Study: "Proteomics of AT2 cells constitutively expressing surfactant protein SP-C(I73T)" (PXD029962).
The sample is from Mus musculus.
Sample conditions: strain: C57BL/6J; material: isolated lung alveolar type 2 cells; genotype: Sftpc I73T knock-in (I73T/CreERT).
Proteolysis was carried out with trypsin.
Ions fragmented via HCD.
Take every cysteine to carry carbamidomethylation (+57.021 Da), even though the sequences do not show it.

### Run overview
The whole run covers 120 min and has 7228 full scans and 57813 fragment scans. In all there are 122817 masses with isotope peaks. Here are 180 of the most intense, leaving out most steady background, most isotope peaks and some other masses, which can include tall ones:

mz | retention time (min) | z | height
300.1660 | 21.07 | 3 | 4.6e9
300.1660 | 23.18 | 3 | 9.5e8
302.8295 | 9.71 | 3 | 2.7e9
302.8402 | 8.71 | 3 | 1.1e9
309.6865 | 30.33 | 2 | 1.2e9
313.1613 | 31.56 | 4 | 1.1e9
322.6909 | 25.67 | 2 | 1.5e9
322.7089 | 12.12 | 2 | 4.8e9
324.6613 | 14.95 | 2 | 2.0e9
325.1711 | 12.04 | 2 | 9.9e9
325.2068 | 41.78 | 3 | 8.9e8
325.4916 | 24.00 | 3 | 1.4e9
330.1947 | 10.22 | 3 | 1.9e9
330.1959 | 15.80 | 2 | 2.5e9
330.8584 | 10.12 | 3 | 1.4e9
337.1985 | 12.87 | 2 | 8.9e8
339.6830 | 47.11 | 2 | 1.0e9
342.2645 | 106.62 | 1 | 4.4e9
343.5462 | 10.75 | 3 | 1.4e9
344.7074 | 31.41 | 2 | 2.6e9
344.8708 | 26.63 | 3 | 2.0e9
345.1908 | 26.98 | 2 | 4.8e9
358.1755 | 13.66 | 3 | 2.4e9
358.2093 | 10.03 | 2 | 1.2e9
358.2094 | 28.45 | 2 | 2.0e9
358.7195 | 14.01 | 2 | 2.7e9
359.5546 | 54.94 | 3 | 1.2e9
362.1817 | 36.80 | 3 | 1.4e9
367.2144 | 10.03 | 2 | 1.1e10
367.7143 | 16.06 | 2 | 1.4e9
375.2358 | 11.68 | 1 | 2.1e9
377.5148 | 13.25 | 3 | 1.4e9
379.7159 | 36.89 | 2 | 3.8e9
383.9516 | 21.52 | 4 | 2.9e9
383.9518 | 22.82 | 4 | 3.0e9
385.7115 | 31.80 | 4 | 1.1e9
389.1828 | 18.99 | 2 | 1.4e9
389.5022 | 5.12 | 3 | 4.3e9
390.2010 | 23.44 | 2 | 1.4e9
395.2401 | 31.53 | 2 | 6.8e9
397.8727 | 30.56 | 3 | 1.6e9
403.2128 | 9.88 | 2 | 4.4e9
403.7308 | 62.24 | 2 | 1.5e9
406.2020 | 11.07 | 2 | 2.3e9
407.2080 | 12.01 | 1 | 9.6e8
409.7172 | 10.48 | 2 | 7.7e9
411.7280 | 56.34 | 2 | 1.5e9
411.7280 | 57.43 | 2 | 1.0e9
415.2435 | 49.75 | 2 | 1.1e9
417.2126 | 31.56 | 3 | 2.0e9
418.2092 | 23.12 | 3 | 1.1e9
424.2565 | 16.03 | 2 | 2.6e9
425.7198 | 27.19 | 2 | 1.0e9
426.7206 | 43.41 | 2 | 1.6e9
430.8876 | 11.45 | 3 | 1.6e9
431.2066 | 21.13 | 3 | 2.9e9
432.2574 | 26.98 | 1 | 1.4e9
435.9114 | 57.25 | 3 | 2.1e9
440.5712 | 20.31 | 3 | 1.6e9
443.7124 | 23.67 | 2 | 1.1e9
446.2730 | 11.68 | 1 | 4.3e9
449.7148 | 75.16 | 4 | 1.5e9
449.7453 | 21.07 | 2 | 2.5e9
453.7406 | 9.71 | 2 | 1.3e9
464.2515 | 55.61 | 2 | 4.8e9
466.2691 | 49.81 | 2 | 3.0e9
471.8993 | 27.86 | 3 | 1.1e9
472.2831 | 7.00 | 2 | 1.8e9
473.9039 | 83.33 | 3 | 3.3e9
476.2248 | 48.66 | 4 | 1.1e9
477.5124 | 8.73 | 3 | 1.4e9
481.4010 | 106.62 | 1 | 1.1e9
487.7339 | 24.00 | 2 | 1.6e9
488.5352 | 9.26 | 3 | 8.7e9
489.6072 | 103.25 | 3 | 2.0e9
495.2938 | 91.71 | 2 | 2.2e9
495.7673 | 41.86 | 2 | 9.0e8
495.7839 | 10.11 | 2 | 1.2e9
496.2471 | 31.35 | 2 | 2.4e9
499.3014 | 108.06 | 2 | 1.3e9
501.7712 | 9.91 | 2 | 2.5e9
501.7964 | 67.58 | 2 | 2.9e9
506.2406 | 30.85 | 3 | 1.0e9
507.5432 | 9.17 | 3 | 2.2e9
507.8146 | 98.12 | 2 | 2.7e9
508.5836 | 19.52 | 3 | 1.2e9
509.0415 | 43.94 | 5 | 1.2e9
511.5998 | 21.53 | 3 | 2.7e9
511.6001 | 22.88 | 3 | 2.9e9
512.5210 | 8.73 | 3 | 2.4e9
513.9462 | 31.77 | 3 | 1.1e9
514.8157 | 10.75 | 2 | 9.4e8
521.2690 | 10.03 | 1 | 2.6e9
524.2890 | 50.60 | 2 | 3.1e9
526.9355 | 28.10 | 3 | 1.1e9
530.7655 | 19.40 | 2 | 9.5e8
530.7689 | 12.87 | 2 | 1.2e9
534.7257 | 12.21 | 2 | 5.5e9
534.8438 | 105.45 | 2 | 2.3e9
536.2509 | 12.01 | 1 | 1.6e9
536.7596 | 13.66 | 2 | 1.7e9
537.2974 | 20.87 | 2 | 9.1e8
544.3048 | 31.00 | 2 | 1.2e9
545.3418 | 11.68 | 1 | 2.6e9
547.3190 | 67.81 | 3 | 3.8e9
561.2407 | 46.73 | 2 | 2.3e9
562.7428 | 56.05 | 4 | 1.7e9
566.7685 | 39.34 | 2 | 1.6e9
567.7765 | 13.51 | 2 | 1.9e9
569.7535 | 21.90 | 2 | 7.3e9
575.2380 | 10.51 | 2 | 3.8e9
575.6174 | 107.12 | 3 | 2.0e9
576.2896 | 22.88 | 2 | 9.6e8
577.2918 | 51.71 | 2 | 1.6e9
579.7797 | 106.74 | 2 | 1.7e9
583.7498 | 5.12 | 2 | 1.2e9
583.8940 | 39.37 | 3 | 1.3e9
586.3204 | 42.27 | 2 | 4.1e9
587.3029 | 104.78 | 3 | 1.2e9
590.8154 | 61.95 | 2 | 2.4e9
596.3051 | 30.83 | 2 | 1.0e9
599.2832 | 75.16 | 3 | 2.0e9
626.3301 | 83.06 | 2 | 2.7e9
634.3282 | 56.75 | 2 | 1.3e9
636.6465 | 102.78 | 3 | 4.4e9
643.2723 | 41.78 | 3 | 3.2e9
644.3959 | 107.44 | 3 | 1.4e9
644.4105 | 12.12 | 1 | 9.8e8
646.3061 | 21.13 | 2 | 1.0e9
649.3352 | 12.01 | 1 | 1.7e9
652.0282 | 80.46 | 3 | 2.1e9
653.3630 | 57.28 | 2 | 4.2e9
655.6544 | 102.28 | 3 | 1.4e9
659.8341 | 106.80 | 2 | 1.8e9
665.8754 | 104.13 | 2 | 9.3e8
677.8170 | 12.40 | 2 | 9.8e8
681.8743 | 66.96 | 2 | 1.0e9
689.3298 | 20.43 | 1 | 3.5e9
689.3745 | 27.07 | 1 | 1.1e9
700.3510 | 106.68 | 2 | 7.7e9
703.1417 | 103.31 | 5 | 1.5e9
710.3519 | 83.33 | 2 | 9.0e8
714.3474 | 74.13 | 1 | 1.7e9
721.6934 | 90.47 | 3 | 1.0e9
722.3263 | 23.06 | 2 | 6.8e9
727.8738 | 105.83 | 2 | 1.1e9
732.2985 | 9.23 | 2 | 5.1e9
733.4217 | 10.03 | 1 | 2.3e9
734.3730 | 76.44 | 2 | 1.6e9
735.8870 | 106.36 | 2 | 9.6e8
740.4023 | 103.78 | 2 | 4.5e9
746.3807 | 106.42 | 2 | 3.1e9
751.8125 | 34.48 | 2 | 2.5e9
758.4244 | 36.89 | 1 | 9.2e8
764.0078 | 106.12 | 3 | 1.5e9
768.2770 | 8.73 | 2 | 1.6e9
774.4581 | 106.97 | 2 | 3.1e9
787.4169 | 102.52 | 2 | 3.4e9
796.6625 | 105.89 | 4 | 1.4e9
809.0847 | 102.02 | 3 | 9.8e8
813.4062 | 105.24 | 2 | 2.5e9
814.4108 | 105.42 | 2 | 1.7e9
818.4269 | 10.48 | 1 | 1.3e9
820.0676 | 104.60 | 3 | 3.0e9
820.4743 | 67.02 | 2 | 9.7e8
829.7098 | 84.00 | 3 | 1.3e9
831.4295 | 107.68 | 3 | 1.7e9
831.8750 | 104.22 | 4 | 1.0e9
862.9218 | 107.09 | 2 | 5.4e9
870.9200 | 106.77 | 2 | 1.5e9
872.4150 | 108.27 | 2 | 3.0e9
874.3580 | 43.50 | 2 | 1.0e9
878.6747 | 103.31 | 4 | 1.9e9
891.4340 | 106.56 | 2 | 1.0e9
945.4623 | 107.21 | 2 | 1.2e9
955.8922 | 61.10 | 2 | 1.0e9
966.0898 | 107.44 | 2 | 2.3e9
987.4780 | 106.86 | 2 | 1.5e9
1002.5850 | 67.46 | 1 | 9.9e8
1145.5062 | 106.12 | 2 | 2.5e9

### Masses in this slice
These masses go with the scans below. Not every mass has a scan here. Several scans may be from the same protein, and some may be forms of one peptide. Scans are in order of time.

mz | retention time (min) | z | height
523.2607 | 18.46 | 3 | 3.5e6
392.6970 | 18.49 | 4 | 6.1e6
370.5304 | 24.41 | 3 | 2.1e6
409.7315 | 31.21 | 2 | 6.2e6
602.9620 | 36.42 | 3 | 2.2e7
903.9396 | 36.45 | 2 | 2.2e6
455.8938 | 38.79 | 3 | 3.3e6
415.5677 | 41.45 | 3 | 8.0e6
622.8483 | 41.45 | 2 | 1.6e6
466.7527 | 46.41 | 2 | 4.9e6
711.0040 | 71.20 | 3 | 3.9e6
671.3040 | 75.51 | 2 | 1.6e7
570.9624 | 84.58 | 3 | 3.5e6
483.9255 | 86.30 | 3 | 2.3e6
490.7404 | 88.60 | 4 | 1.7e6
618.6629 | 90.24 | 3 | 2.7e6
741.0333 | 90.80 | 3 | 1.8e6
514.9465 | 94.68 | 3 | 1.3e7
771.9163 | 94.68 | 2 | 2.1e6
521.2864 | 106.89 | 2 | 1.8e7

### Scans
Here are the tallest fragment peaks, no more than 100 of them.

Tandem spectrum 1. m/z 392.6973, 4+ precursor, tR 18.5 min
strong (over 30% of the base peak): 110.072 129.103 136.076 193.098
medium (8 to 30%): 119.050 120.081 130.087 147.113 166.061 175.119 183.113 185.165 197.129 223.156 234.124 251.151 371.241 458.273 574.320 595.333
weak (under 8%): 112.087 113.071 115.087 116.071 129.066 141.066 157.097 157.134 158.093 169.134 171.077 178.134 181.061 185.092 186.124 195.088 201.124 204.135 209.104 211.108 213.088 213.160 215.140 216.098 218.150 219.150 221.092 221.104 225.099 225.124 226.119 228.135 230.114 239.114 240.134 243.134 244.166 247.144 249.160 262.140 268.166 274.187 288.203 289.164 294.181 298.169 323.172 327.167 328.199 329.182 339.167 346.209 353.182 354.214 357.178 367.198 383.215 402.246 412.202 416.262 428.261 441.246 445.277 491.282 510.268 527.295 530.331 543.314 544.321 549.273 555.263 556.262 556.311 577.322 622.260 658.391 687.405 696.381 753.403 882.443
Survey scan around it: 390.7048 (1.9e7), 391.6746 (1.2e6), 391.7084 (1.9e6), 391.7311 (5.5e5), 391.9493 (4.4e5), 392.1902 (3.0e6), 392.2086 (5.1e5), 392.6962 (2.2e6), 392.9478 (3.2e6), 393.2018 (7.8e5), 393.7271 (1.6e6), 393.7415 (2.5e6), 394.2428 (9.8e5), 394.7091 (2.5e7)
Identified fragments: y1 175.119, y2 274.187, y3 371.241, y3 2+ 186.124, y4 458.273, y5 595.333, y5 2+ 298.169, y6 696.381, y7 753.403, y8 882.443, y10 2+ 549.273, y11 3+ 412.202, b2 221.092, y1-NH3 158.093, y3-NH3 354.214, y4-NH3 441.246, y5-H2O 577.322, y5-H2O 2+ 289.164, a2 193.098, internal-SP-CO 157.097, internal-PV-CO 169.134, internal-SP 185.092, internal-PV 197.129, internal-TN 216.098, internal-HT-H2O 221.104, internal-LH-CO 223.156, internal-HS 225.099, internal-HT 239.114, internal-LH 251.151, imm H 110.072, imm R-NH3 112.087, imm Y 136.076
Candidates:
1. GYLHTNEGTHSPVR [firm]

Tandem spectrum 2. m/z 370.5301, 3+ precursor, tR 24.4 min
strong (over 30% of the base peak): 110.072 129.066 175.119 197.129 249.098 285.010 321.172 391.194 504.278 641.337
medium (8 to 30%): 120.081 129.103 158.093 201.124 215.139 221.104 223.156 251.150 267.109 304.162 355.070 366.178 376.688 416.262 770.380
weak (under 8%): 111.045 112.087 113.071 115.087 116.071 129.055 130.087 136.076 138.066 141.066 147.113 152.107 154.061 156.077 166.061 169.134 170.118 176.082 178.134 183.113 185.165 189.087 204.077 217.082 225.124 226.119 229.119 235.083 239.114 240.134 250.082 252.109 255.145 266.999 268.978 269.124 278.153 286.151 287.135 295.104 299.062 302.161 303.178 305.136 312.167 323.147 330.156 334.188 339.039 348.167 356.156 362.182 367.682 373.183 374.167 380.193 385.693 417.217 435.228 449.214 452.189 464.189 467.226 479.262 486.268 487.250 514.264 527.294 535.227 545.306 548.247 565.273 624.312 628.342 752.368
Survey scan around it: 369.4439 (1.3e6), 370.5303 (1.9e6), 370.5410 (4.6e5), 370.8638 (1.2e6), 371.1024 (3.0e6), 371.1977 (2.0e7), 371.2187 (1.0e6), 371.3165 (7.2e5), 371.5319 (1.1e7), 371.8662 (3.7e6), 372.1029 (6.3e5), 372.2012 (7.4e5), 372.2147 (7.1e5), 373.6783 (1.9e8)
Identified fragments: y1 175.119, y2 303.178, y3 416.262, y4 545.306, b2 252.109, b3 323.147, b4 452.189, b5 565.273, y1-NH3 158.093, y2-NH3 286.151, y4-H2O 527.294, b2-NH3 235.083, b3-H2O 305.136, b5-NH3 548.247, imm H 110.072, imm R-NH3 112.087
Candidates:
1. HNAELELQR [firm]
Likely also present: EIVEHLSER/3 at m/z 371.20, with y2 304.162, y3 391.194, y4 504.278, y5 641.337, y6 770.380

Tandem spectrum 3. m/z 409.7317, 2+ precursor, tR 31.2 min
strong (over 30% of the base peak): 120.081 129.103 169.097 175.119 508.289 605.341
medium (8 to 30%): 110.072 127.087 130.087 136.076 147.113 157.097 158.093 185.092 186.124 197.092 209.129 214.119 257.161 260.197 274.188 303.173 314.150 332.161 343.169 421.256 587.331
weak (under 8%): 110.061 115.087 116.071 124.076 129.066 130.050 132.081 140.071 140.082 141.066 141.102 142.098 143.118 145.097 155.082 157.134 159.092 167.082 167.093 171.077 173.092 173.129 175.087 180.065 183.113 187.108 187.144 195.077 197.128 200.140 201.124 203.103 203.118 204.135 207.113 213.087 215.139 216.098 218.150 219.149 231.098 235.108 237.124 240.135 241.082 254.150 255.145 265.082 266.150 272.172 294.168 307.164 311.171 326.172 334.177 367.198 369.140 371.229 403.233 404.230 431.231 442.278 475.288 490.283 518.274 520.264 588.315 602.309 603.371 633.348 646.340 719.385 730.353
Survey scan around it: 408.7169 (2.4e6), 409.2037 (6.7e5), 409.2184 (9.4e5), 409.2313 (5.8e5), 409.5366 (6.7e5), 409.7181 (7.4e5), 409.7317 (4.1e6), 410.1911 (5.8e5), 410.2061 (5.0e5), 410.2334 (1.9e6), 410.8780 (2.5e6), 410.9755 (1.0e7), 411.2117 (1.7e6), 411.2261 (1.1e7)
Identified fragments: y1 175.119, y2 274.188, y3 421.256, y4 508.289, y5 605.341, y5 2+ 303.173, y6 719.385, b2 214.119, b3 311.171, y1-NH3 158.093, y2-NH3 257.161, y3-NH3 404.230, y4-H2O 490.283, y5-H2O 587.331, y5-NH3 588.315, y5-H2O 2+ 294.168, b2-NH3 197.092, a2 186.124, internal-PS-CO 157.097, internal-PS-H2O 167.082, internal-PS 185.092, internal-SF-CO 207.113, internal-SF 235.108, internal-PSF-H2O 314.150, internal-PSF 332.161, internal-SFV 334.177, internal-PSFV 431.231, imm F 120.081
Candidates:
1. VNPSFVR [firm]

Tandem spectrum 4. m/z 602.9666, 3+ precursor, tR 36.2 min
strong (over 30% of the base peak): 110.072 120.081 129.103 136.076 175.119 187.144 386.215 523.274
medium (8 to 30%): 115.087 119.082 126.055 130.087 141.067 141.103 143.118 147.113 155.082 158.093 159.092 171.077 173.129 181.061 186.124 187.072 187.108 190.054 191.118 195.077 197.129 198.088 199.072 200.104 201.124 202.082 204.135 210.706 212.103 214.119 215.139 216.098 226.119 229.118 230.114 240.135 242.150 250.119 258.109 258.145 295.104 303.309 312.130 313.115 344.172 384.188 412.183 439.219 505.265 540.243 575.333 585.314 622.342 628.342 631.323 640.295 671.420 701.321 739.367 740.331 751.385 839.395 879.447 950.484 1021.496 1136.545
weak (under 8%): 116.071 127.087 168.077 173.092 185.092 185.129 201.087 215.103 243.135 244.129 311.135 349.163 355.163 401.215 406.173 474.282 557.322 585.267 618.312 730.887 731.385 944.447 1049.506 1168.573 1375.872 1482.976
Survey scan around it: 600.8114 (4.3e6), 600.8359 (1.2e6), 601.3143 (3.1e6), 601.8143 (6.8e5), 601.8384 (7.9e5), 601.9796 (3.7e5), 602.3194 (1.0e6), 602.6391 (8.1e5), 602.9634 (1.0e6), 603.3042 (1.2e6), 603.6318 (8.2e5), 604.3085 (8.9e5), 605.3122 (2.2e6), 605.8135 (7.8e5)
Identified fragments: y1 175.119, y4 386.215, y5 523.274, y6 622.342, y7 751.385, y8 879.447, y9 950.484, y11 1136.545, b2 216.098, y1-NH3 158.093, b2-H2O 198.088, b2-NH3 199.072, b3-H2O 312.130, b3-NH3 313.115, b4-NH3 412.183, b5-H2O 540.243, b8-H2O 839.395, internal-PGG 212.103, internal-GEA 258.109, internal-HPGG 349.163, imm H 110.072
Candidates:
1. QSNVELGEAQEVHPGGR [firm]

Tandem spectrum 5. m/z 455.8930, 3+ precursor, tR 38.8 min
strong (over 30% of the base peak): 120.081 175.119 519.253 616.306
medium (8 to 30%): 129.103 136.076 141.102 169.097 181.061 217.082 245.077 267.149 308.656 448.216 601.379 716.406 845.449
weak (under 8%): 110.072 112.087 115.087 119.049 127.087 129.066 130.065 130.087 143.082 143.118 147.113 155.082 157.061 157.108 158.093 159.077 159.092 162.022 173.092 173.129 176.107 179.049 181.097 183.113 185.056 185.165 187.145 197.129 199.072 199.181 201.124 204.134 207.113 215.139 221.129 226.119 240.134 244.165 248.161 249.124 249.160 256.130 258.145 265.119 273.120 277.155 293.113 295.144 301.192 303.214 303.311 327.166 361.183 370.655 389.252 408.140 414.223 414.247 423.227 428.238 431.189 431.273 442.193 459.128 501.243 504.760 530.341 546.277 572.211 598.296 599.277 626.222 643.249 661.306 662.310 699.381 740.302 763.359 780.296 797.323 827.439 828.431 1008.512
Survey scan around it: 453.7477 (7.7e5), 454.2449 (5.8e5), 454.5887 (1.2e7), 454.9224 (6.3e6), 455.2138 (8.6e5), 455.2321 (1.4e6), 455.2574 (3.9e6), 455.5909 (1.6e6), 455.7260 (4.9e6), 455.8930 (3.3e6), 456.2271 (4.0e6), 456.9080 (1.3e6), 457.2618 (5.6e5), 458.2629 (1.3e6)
Identified fragments: y1 175.119, y2 303.214, y3 431.273, y4 530.341, y5 601.379, y5 2+ 301.192, y6 716.406, y7 845.449, y7 2+ 423.227, y8 1008.512, y8 2+ 504.760, b2 245.077, y1-H2O 157.108, y1-NH3 158.093, y3-NH3 414.247, y6-NH3 699.381, y7-H2O 827.439, y7-H2O 2+ 414.223, a2 217.082, internal-YED 408.140, imm R-NH3 112.087, imm Y 136.076
Candidates:
1. DELYEDAVQKR [firm]
Likely also present: FFPASADR/2 at m/z 455.73, with b2 295.144, y3 361.183, y4 448.216, y5 519.253, y6 616.306

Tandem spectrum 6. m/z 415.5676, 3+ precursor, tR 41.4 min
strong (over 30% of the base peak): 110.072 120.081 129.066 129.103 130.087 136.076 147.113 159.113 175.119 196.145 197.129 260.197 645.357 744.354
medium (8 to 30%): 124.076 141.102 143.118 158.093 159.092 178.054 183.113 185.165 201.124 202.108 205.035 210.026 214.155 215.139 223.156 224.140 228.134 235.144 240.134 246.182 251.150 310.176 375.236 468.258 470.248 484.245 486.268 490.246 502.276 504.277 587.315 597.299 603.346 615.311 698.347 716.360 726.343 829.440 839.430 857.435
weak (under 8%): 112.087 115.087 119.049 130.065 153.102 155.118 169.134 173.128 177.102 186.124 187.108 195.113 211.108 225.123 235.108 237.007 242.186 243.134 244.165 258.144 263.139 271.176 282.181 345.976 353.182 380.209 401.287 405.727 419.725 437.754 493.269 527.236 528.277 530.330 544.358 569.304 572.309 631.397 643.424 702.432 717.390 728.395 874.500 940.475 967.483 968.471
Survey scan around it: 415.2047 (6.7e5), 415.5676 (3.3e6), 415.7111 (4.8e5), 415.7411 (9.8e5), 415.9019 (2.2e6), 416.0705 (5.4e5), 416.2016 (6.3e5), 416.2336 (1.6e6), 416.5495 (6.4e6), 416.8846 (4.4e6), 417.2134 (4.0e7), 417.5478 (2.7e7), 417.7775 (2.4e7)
Identified fragments: y1 147.113, y2 260.197, y7 874.500, y7 2+ 437.754, y8 2+ 502.276, y1-H2O 129.103, y1-NH3 130.087, y2-H2O 242.186, y8-H2O 2+ 493.269, b2-H2O 224.140, b2-NH3 225.123, b3-H2O 353.182, b7-NH3 839.430, b7-H2O 2+ 419.725, b8-H2O 967.483, b8-NH3 968.471, b8-H2O 2+ 484.245, a2 214.155, imm R-NH3 112.087
Candidates:
1. QIESLREEIK [good]

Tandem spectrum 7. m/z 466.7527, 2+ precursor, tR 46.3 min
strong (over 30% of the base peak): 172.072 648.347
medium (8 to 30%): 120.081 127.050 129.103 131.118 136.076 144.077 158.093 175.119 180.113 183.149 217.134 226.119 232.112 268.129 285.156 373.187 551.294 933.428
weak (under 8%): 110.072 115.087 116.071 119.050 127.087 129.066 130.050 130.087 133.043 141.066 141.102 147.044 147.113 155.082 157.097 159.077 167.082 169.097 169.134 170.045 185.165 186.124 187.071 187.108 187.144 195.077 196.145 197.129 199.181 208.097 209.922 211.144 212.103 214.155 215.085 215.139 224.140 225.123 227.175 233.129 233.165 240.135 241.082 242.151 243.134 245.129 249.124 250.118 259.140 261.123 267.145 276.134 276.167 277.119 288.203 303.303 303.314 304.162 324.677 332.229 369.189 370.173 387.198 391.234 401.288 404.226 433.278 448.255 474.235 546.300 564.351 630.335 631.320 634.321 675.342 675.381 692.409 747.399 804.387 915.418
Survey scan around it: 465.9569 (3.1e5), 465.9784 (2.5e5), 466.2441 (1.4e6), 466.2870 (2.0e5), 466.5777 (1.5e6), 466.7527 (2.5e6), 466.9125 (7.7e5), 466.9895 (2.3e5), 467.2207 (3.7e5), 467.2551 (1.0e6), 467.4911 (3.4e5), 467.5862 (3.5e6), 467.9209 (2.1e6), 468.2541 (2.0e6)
Identified fragments: y1 175.119, y2 276.167, y3 404.226, y4 551.294, y5 648.347, y5 2+ 324.677, b2 172.072, b3 285.156, y1-NH3 158.093, y2-NH3 259.140, y3-NH3 387.198, y5-H2O 630.335, y5-NH3 631.320, b3-H2O 267.145, b3-NH3 268.129, a2 144.077, internal-IP-CO 183.149, internal-IP 211.144, internal-PF-CO 217.134, internal-PF 245.129, internal-FQ 276.134, internal-PFQ 373.187, internal-PFQT 474.235, imm F 120.081
Candidates:
1. NGIPFQTR [firm]
Likely also present: LQLLEEENKER/3 at m/z 467.59, with b2 242.151, y2 304.162, y4 546.300, y5 675.342, y6 804.387, y7 933.428

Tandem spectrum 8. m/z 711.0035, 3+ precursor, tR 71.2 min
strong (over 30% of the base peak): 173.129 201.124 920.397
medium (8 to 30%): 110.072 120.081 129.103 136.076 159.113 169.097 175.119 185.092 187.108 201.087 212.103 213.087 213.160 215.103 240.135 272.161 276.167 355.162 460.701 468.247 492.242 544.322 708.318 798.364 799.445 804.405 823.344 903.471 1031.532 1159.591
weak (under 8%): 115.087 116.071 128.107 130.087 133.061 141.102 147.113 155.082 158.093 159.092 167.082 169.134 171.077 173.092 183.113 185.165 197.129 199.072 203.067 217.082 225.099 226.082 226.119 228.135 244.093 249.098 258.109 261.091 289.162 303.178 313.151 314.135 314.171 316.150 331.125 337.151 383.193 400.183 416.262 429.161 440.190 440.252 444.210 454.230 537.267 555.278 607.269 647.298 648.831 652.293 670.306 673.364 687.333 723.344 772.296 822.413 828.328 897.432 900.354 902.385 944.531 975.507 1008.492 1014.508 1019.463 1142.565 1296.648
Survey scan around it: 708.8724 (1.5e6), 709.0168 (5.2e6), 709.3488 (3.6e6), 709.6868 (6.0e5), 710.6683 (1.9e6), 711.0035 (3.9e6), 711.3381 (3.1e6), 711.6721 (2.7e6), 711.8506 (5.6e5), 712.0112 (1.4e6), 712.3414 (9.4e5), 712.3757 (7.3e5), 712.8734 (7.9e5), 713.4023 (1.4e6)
Identified fragments: y1 175.119, y2 303.178, y3 416.262, y4 544.322, y5 673.364, y6 804.405, y7 903.471, y8 1031.532, y9 1159.591, y10 1296.648, y10 2+ 648.831, b2 201.124, b3 272.161, y1-NH3 158.093, y8-NH3 1014.508, y9-NH3 1142.565, b2-H2O 183.113, b4-H2O 383.193, a2 173.129, internal-LAE 314.171, internal-SSHQ 440.190, imm H 110.072
Candidates:
1. SLAEMESSHQQVMEQLQR [firm]

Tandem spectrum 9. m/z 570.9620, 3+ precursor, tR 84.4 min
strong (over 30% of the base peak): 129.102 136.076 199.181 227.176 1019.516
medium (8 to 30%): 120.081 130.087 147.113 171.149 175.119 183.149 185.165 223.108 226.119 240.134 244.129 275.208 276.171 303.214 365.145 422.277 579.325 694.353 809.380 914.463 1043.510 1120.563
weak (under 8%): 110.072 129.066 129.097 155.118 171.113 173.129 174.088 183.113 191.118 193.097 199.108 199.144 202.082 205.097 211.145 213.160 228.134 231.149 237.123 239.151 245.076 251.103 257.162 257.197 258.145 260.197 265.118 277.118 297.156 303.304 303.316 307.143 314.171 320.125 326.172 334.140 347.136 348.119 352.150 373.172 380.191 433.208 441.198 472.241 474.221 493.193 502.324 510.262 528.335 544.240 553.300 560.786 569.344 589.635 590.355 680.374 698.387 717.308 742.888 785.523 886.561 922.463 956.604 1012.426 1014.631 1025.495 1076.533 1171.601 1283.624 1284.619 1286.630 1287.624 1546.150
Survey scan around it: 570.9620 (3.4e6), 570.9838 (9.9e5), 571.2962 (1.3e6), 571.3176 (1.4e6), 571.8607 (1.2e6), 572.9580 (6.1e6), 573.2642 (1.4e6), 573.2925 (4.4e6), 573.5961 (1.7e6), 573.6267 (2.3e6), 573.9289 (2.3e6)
Identified fragments: y1 175.119, y2 303.214, y4 579.325, y5 694.353, y6 809.380, y7 922.463, y8 1019.516, y8 2+ 510.262, y9 1120.563, y9 2+ 560.786, y10 1283.624, b2 227.176, a2 199.181, internal-PID 326.172, internal-SYT-H2O 334.140, internal-NSY-H2O 347.136, internal-SYT 352.150, internal-NSY 365.145, internal-PIDD 441.198, internal-PIDDFE 717.308, imm F 120.081, imm Y 136.076, y10 iso1 1284.619
Candidates:
1. ILNSYTPIDDFEKR [firm]
Likely also present: LLVVDKETDEFFKK/3 at m/z 570.98, with y1 147.113, y2 275.208, y3 422.277, y4 569.344, y5 698.387, y7 914.463, y8 1043.510, y9 1171.601, y10 1286.630

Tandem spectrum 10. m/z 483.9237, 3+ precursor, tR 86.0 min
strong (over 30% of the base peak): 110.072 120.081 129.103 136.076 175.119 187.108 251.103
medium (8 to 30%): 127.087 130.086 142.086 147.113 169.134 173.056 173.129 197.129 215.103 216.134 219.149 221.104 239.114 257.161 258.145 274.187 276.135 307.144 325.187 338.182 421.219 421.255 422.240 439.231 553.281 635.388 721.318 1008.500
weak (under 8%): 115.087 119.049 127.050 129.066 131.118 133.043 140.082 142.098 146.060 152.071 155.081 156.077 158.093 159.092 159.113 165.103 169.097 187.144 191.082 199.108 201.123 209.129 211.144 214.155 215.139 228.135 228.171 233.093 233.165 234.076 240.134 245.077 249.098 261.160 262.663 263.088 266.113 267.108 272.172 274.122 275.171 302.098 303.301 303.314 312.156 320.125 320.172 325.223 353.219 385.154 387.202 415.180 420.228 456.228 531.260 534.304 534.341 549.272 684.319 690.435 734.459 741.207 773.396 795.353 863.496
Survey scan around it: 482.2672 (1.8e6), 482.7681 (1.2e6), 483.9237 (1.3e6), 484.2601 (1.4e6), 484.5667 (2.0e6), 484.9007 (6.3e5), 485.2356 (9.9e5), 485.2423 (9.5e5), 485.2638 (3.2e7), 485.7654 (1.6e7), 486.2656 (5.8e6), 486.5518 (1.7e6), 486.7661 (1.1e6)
Identified fragments: y1 147.113, y2 275.171, y3 422.240, y4 553.281, y5 684.319, y7 2+ 456.228, y8 1008.500, b2 215.103, y1-H2O 129.103, y1-NH3 130.086, y2-H2O 257.161, y2-NH3 258.145, y6-NH3 795.353, b5-H2O 2+ 261.160, a2 187.108, internal-PVQ 325.187, internal-VKP 325.223, imm F 120.081
Candidates:
1. DVVKPVQMMFQK [good]
Likely also present: DYQGPLKEHEVTIFVR/4 at m/z 483.51, with y1 175.119, y2 274.187, y3 421.255, y4 534.341, y5 635.388, y6 734.459, y7 863.496

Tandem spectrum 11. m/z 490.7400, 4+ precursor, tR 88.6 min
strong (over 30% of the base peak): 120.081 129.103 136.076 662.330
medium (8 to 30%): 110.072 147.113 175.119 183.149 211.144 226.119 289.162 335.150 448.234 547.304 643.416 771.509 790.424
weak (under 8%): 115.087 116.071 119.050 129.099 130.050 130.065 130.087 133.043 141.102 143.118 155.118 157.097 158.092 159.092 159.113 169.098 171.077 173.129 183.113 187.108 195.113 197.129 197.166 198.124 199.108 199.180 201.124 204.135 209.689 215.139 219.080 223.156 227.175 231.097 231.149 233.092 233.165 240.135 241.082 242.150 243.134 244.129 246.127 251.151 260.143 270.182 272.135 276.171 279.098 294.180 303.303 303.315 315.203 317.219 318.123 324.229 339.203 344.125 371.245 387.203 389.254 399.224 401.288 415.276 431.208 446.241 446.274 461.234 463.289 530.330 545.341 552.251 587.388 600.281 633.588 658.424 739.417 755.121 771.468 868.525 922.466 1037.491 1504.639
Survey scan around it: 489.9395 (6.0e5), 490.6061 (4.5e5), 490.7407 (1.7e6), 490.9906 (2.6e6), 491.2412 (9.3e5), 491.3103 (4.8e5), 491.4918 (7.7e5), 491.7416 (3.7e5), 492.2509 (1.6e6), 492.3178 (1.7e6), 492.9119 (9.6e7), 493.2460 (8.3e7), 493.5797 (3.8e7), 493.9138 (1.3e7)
Identified fragments: y1 175.119, y2 335.150, y3 448.234, y4 547.304, y5 662.330, y6 790.424, y7 2+ 461.234, y9 2+ 600.281, b2 276.171, b3 389.254, y1-NH3 158.092, y2-NH3 318.123, y3-NH3 431.208, y6-NH3 2+ 387.203, b3-H2O 371.245, imm F 120.081, imm C(cam) 133.043, imm Y 136.076
Candidates:
1. FKLEENYDMKDVLCR [firm]
Likely also present: IPQLLLER/2 at m/z 491.31, with b2 211.144, b3 339.203, y4 530.330, y5 643.416, y6 771.468, y7 868.525

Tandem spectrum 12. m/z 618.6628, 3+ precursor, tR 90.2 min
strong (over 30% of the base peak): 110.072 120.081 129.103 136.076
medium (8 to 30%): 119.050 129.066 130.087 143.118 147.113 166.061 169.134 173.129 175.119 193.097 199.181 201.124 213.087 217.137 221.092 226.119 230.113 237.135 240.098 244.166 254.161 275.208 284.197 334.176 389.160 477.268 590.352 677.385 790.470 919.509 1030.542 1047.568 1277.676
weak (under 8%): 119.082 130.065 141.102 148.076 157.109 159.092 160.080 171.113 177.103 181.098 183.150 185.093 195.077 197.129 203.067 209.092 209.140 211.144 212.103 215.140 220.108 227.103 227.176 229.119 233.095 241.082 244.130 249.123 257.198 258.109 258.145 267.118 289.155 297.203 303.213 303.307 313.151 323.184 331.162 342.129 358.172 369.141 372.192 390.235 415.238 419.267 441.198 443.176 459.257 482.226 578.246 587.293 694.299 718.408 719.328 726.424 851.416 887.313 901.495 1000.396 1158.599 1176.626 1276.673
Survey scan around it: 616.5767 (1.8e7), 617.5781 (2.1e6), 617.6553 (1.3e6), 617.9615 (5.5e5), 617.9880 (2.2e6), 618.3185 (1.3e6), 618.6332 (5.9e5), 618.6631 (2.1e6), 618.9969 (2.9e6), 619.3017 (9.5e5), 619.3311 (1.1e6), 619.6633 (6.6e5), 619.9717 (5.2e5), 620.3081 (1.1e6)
Identified fragments: y1 147.113, y2 275.208, y3 390.235, y4 477.268, y5 590.352, y6 677.385, y7 790.470, y8 919.509, y9 1047.568, y11 1276.673, b2 221.092, b3 334.176, y1-H2O 129.103, y1-NH3 130.087, y2-H2O 257.198, y4-H2O 459.257, y8-H2O 901.495, y9-NH3 1030.542, y10-NH3 1158.599, a2 193.097, internal-GIL 284.197, internal-SDK-H2O 313.151, internal-SDK 331.162, internal-TQQ 358.172, internal-GILM 415.238, imm Y 136.076
Candidates:
1. YGILMTQQELSLSDKK [firm]

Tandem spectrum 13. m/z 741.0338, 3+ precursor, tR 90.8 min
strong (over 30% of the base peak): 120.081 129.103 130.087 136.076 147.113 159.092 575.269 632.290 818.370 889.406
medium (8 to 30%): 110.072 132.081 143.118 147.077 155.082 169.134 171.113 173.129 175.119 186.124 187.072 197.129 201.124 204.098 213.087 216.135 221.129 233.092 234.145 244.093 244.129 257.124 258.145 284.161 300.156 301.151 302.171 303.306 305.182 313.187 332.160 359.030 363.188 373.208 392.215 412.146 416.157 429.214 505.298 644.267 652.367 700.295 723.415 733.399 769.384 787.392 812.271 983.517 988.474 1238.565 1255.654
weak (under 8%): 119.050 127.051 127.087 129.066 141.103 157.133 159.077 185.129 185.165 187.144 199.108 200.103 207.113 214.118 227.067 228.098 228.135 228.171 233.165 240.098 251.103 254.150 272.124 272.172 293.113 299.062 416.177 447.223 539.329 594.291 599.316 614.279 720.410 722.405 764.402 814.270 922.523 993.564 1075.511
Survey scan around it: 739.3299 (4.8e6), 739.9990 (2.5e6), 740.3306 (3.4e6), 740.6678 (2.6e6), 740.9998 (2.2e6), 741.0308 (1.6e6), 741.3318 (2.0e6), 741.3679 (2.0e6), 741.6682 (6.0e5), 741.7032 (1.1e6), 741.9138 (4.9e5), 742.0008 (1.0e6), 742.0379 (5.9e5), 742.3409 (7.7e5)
Identified fragments: y1 147.113, y3 363.188, y5 575.269, y6 632.290, y7 818.370, y8 889.406, y9 988.474, y10 1075.511, y11 1238.565, b3 302.171, b4 373.208, b8 787.392, b10 983.517, y1-H2O 129.103, y1-NH3 130.087, y2-H2O 258.145, y6-H2O 614.279, b3-H2O 284.161, b8-H2O 769.384, internal-LAQ 313.187, internal-PVYS 447.223, imm Y 136.076, imm W 159.092
Candidates:
1. STLAQQGTPVYSVAWGPDSEK [firm]

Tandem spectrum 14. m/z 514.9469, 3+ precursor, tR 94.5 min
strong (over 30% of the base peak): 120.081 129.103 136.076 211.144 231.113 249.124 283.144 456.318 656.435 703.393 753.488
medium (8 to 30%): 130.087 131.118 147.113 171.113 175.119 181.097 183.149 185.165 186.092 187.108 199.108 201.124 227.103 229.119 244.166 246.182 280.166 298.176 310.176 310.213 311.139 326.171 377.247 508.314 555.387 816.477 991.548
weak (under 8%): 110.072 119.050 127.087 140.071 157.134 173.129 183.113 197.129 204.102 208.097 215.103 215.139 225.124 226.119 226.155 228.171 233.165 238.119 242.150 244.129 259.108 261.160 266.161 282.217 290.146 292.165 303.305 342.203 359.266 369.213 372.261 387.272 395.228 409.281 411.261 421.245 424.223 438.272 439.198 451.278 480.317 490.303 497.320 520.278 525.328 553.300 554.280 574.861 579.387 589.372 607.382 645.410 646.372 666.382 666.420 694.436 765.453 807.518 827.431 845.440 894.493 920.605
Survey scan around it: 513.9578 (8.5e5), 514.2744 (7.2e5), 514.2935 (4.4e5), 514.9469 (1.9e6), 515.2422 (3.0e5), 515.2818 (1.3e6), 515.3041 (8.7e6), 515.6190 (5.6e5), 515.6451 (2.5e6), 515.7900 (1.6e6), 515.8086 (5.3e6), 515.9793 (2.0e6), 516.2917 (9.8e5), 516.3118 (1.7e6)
Identified fragments: y1 147.113, y2 310.176, y3 438.272, y4 553.300, y5 666.382, y6 765.453, y7 894.493, y8 991.548, b2 311.139, b3 424.223, y1-H2O 129.103, y1-NH3 130.087, y2-H2O 292.165, y3-NH3 421.245, a2 283.144, internal-PEV 326.171, internal-EVL 342.203, internal-LDKY 520.278, internal-PEVLD 554.280, imm F 120.081, imm Y 136.076
Candidates:
1. YFLQPEVLDKYK [firm]
Likely also present: DVLGMQVLR/2 at m/z 515.79, with y1 175.119, b2 215.103, y3 387.272, y5 646.372, y6 703.393, y7 816.477

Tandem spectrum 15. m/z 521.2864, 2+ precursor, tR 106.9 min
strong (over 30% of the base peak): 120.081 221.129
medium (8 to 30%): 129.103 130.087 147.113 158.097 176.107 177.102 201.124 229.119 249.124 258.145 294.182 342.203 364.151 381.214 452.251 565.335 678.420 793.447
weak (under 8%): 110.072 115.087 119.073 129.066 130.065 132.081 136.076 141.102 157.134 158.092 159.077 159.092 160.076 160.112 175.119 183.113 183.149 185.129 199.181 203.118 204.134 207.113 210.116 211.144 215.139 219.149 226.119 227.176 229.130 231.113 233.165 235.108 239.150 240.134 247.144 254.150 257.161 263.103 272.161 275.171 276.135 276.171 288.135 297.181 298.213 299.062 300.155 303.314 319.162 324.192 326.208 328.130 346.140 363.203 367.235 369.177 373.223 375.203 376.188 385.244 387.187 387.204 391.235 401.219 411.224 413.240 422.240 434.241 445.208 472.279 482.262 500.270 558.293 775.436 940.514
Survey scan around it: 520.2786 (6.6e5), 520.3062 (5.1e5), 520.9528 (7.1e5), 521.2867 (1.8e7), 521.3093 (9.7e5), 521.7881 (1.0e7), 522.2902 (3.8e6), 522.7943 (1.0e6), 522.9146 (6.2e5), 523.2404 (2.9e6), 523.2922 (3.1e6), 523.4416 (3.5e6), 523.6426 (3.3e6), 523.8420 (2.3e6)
Identified fragments: y1 147.113, y2 294.182, y3 381.214, y4 452.251, y5 565.335, y6 678.420, y7 793.447, y8 940.514, b2 249.124, b3 364.151, y1-H2O 129.103, y1-NH3 130.087, y2-H2O 276.171, y3-H2O 363.203, y4-H2O 434.241, y7-H2O 775.436, b2-H2O 231.113, b3-H2O 346.140, a2 221.129, internal-LA-CO 157.134, internal-AS 159.077, internal-LA 185.129, internal-IL-CO 199.181, internal-DI-CO 201.124, internal-SF-CO 207.113, internal-IL 227.176, internal-DI 229.119, internal-SF 235.108, internal-LAS-H2O 254.150, internal-FD 263.103, internal-LAS 272.161, internal-ILA 298.213, internal-DIL 342.203, internal-FDI 376.188, internal-ILAS 385.244, internal-DILA 413.240, imm F 120.081
Candidates:
1. TFDILASFK [firm]

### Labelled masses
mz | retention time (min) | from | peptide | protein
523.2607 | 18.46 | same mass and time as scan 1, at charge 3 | GYLHTNEGTHSPVR | Slc25a35
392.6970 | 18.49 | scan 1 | GYLHTNEGTHSPVR | Slc25a35
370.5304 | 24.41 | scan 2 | HNAELELQR | Myo5c
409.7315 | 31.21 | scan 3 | VNPSFVR | Myo5c
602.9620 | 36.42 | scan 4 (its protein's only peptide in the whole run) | QSNVELGEAQEVHPGGR | Shroom3 (rests on one peptide)
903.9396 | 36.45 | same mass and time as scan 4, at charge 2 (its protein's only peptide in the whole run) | QSNVELGEAQEVHPGGR | Shroom3 (rests on one peptide)
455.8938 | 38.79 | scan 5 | DELYEDAVQKR | Acox2
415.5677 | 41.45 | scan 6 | QIESLREEIK | Myo5c
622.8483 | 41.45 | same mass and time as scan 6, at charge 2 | QIESLREEIK | Myo5c
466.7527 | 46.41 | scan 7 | NGIPFQTR | Gstt2
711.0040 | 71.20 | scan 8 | SLAEMESSHQQVMEQLQR | Triobp
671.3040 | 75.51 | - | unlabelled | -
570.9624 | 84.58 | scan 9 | ILNSYTPIDDFEKR | Myo5c
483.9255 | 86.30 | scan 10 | DVVKPVQMMFQK | Serpinb6b
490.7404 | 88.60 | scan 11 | FKLEENYDMKDVLCR | Serpinb6b
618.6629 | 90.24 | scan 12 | YGILMTQQELSLSDKK | Myo5c
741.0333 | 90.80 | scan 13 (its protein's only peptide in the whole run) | STLAQQGTPVYSVAWGPDSEK | Ift80 (rests on one peptide)
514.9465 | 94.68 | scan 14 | YFLQPEVLDKYK | Nceh1
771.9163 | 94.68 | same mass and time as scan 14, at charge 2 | YFLQPEVLDKYK | Nceh1
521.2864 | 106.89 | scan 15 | TFDILASFK | Serpinb6b

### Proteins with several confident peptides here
- Scans 2, 3, 6, 9 and 12: 5 peptides of Unconventional myosin-Va (Myo5c, E9Q1F5). These scans cover residues 699-714, 964-972, 1025-1034 and 1669-1689 of its 1742 residues.
- Scans 10, 11 and 15: 3 peptides of NK13 (Serpinb6b, O08804). These scans cover residues 101-109, 194-205 and 276-290 of its 377 residues.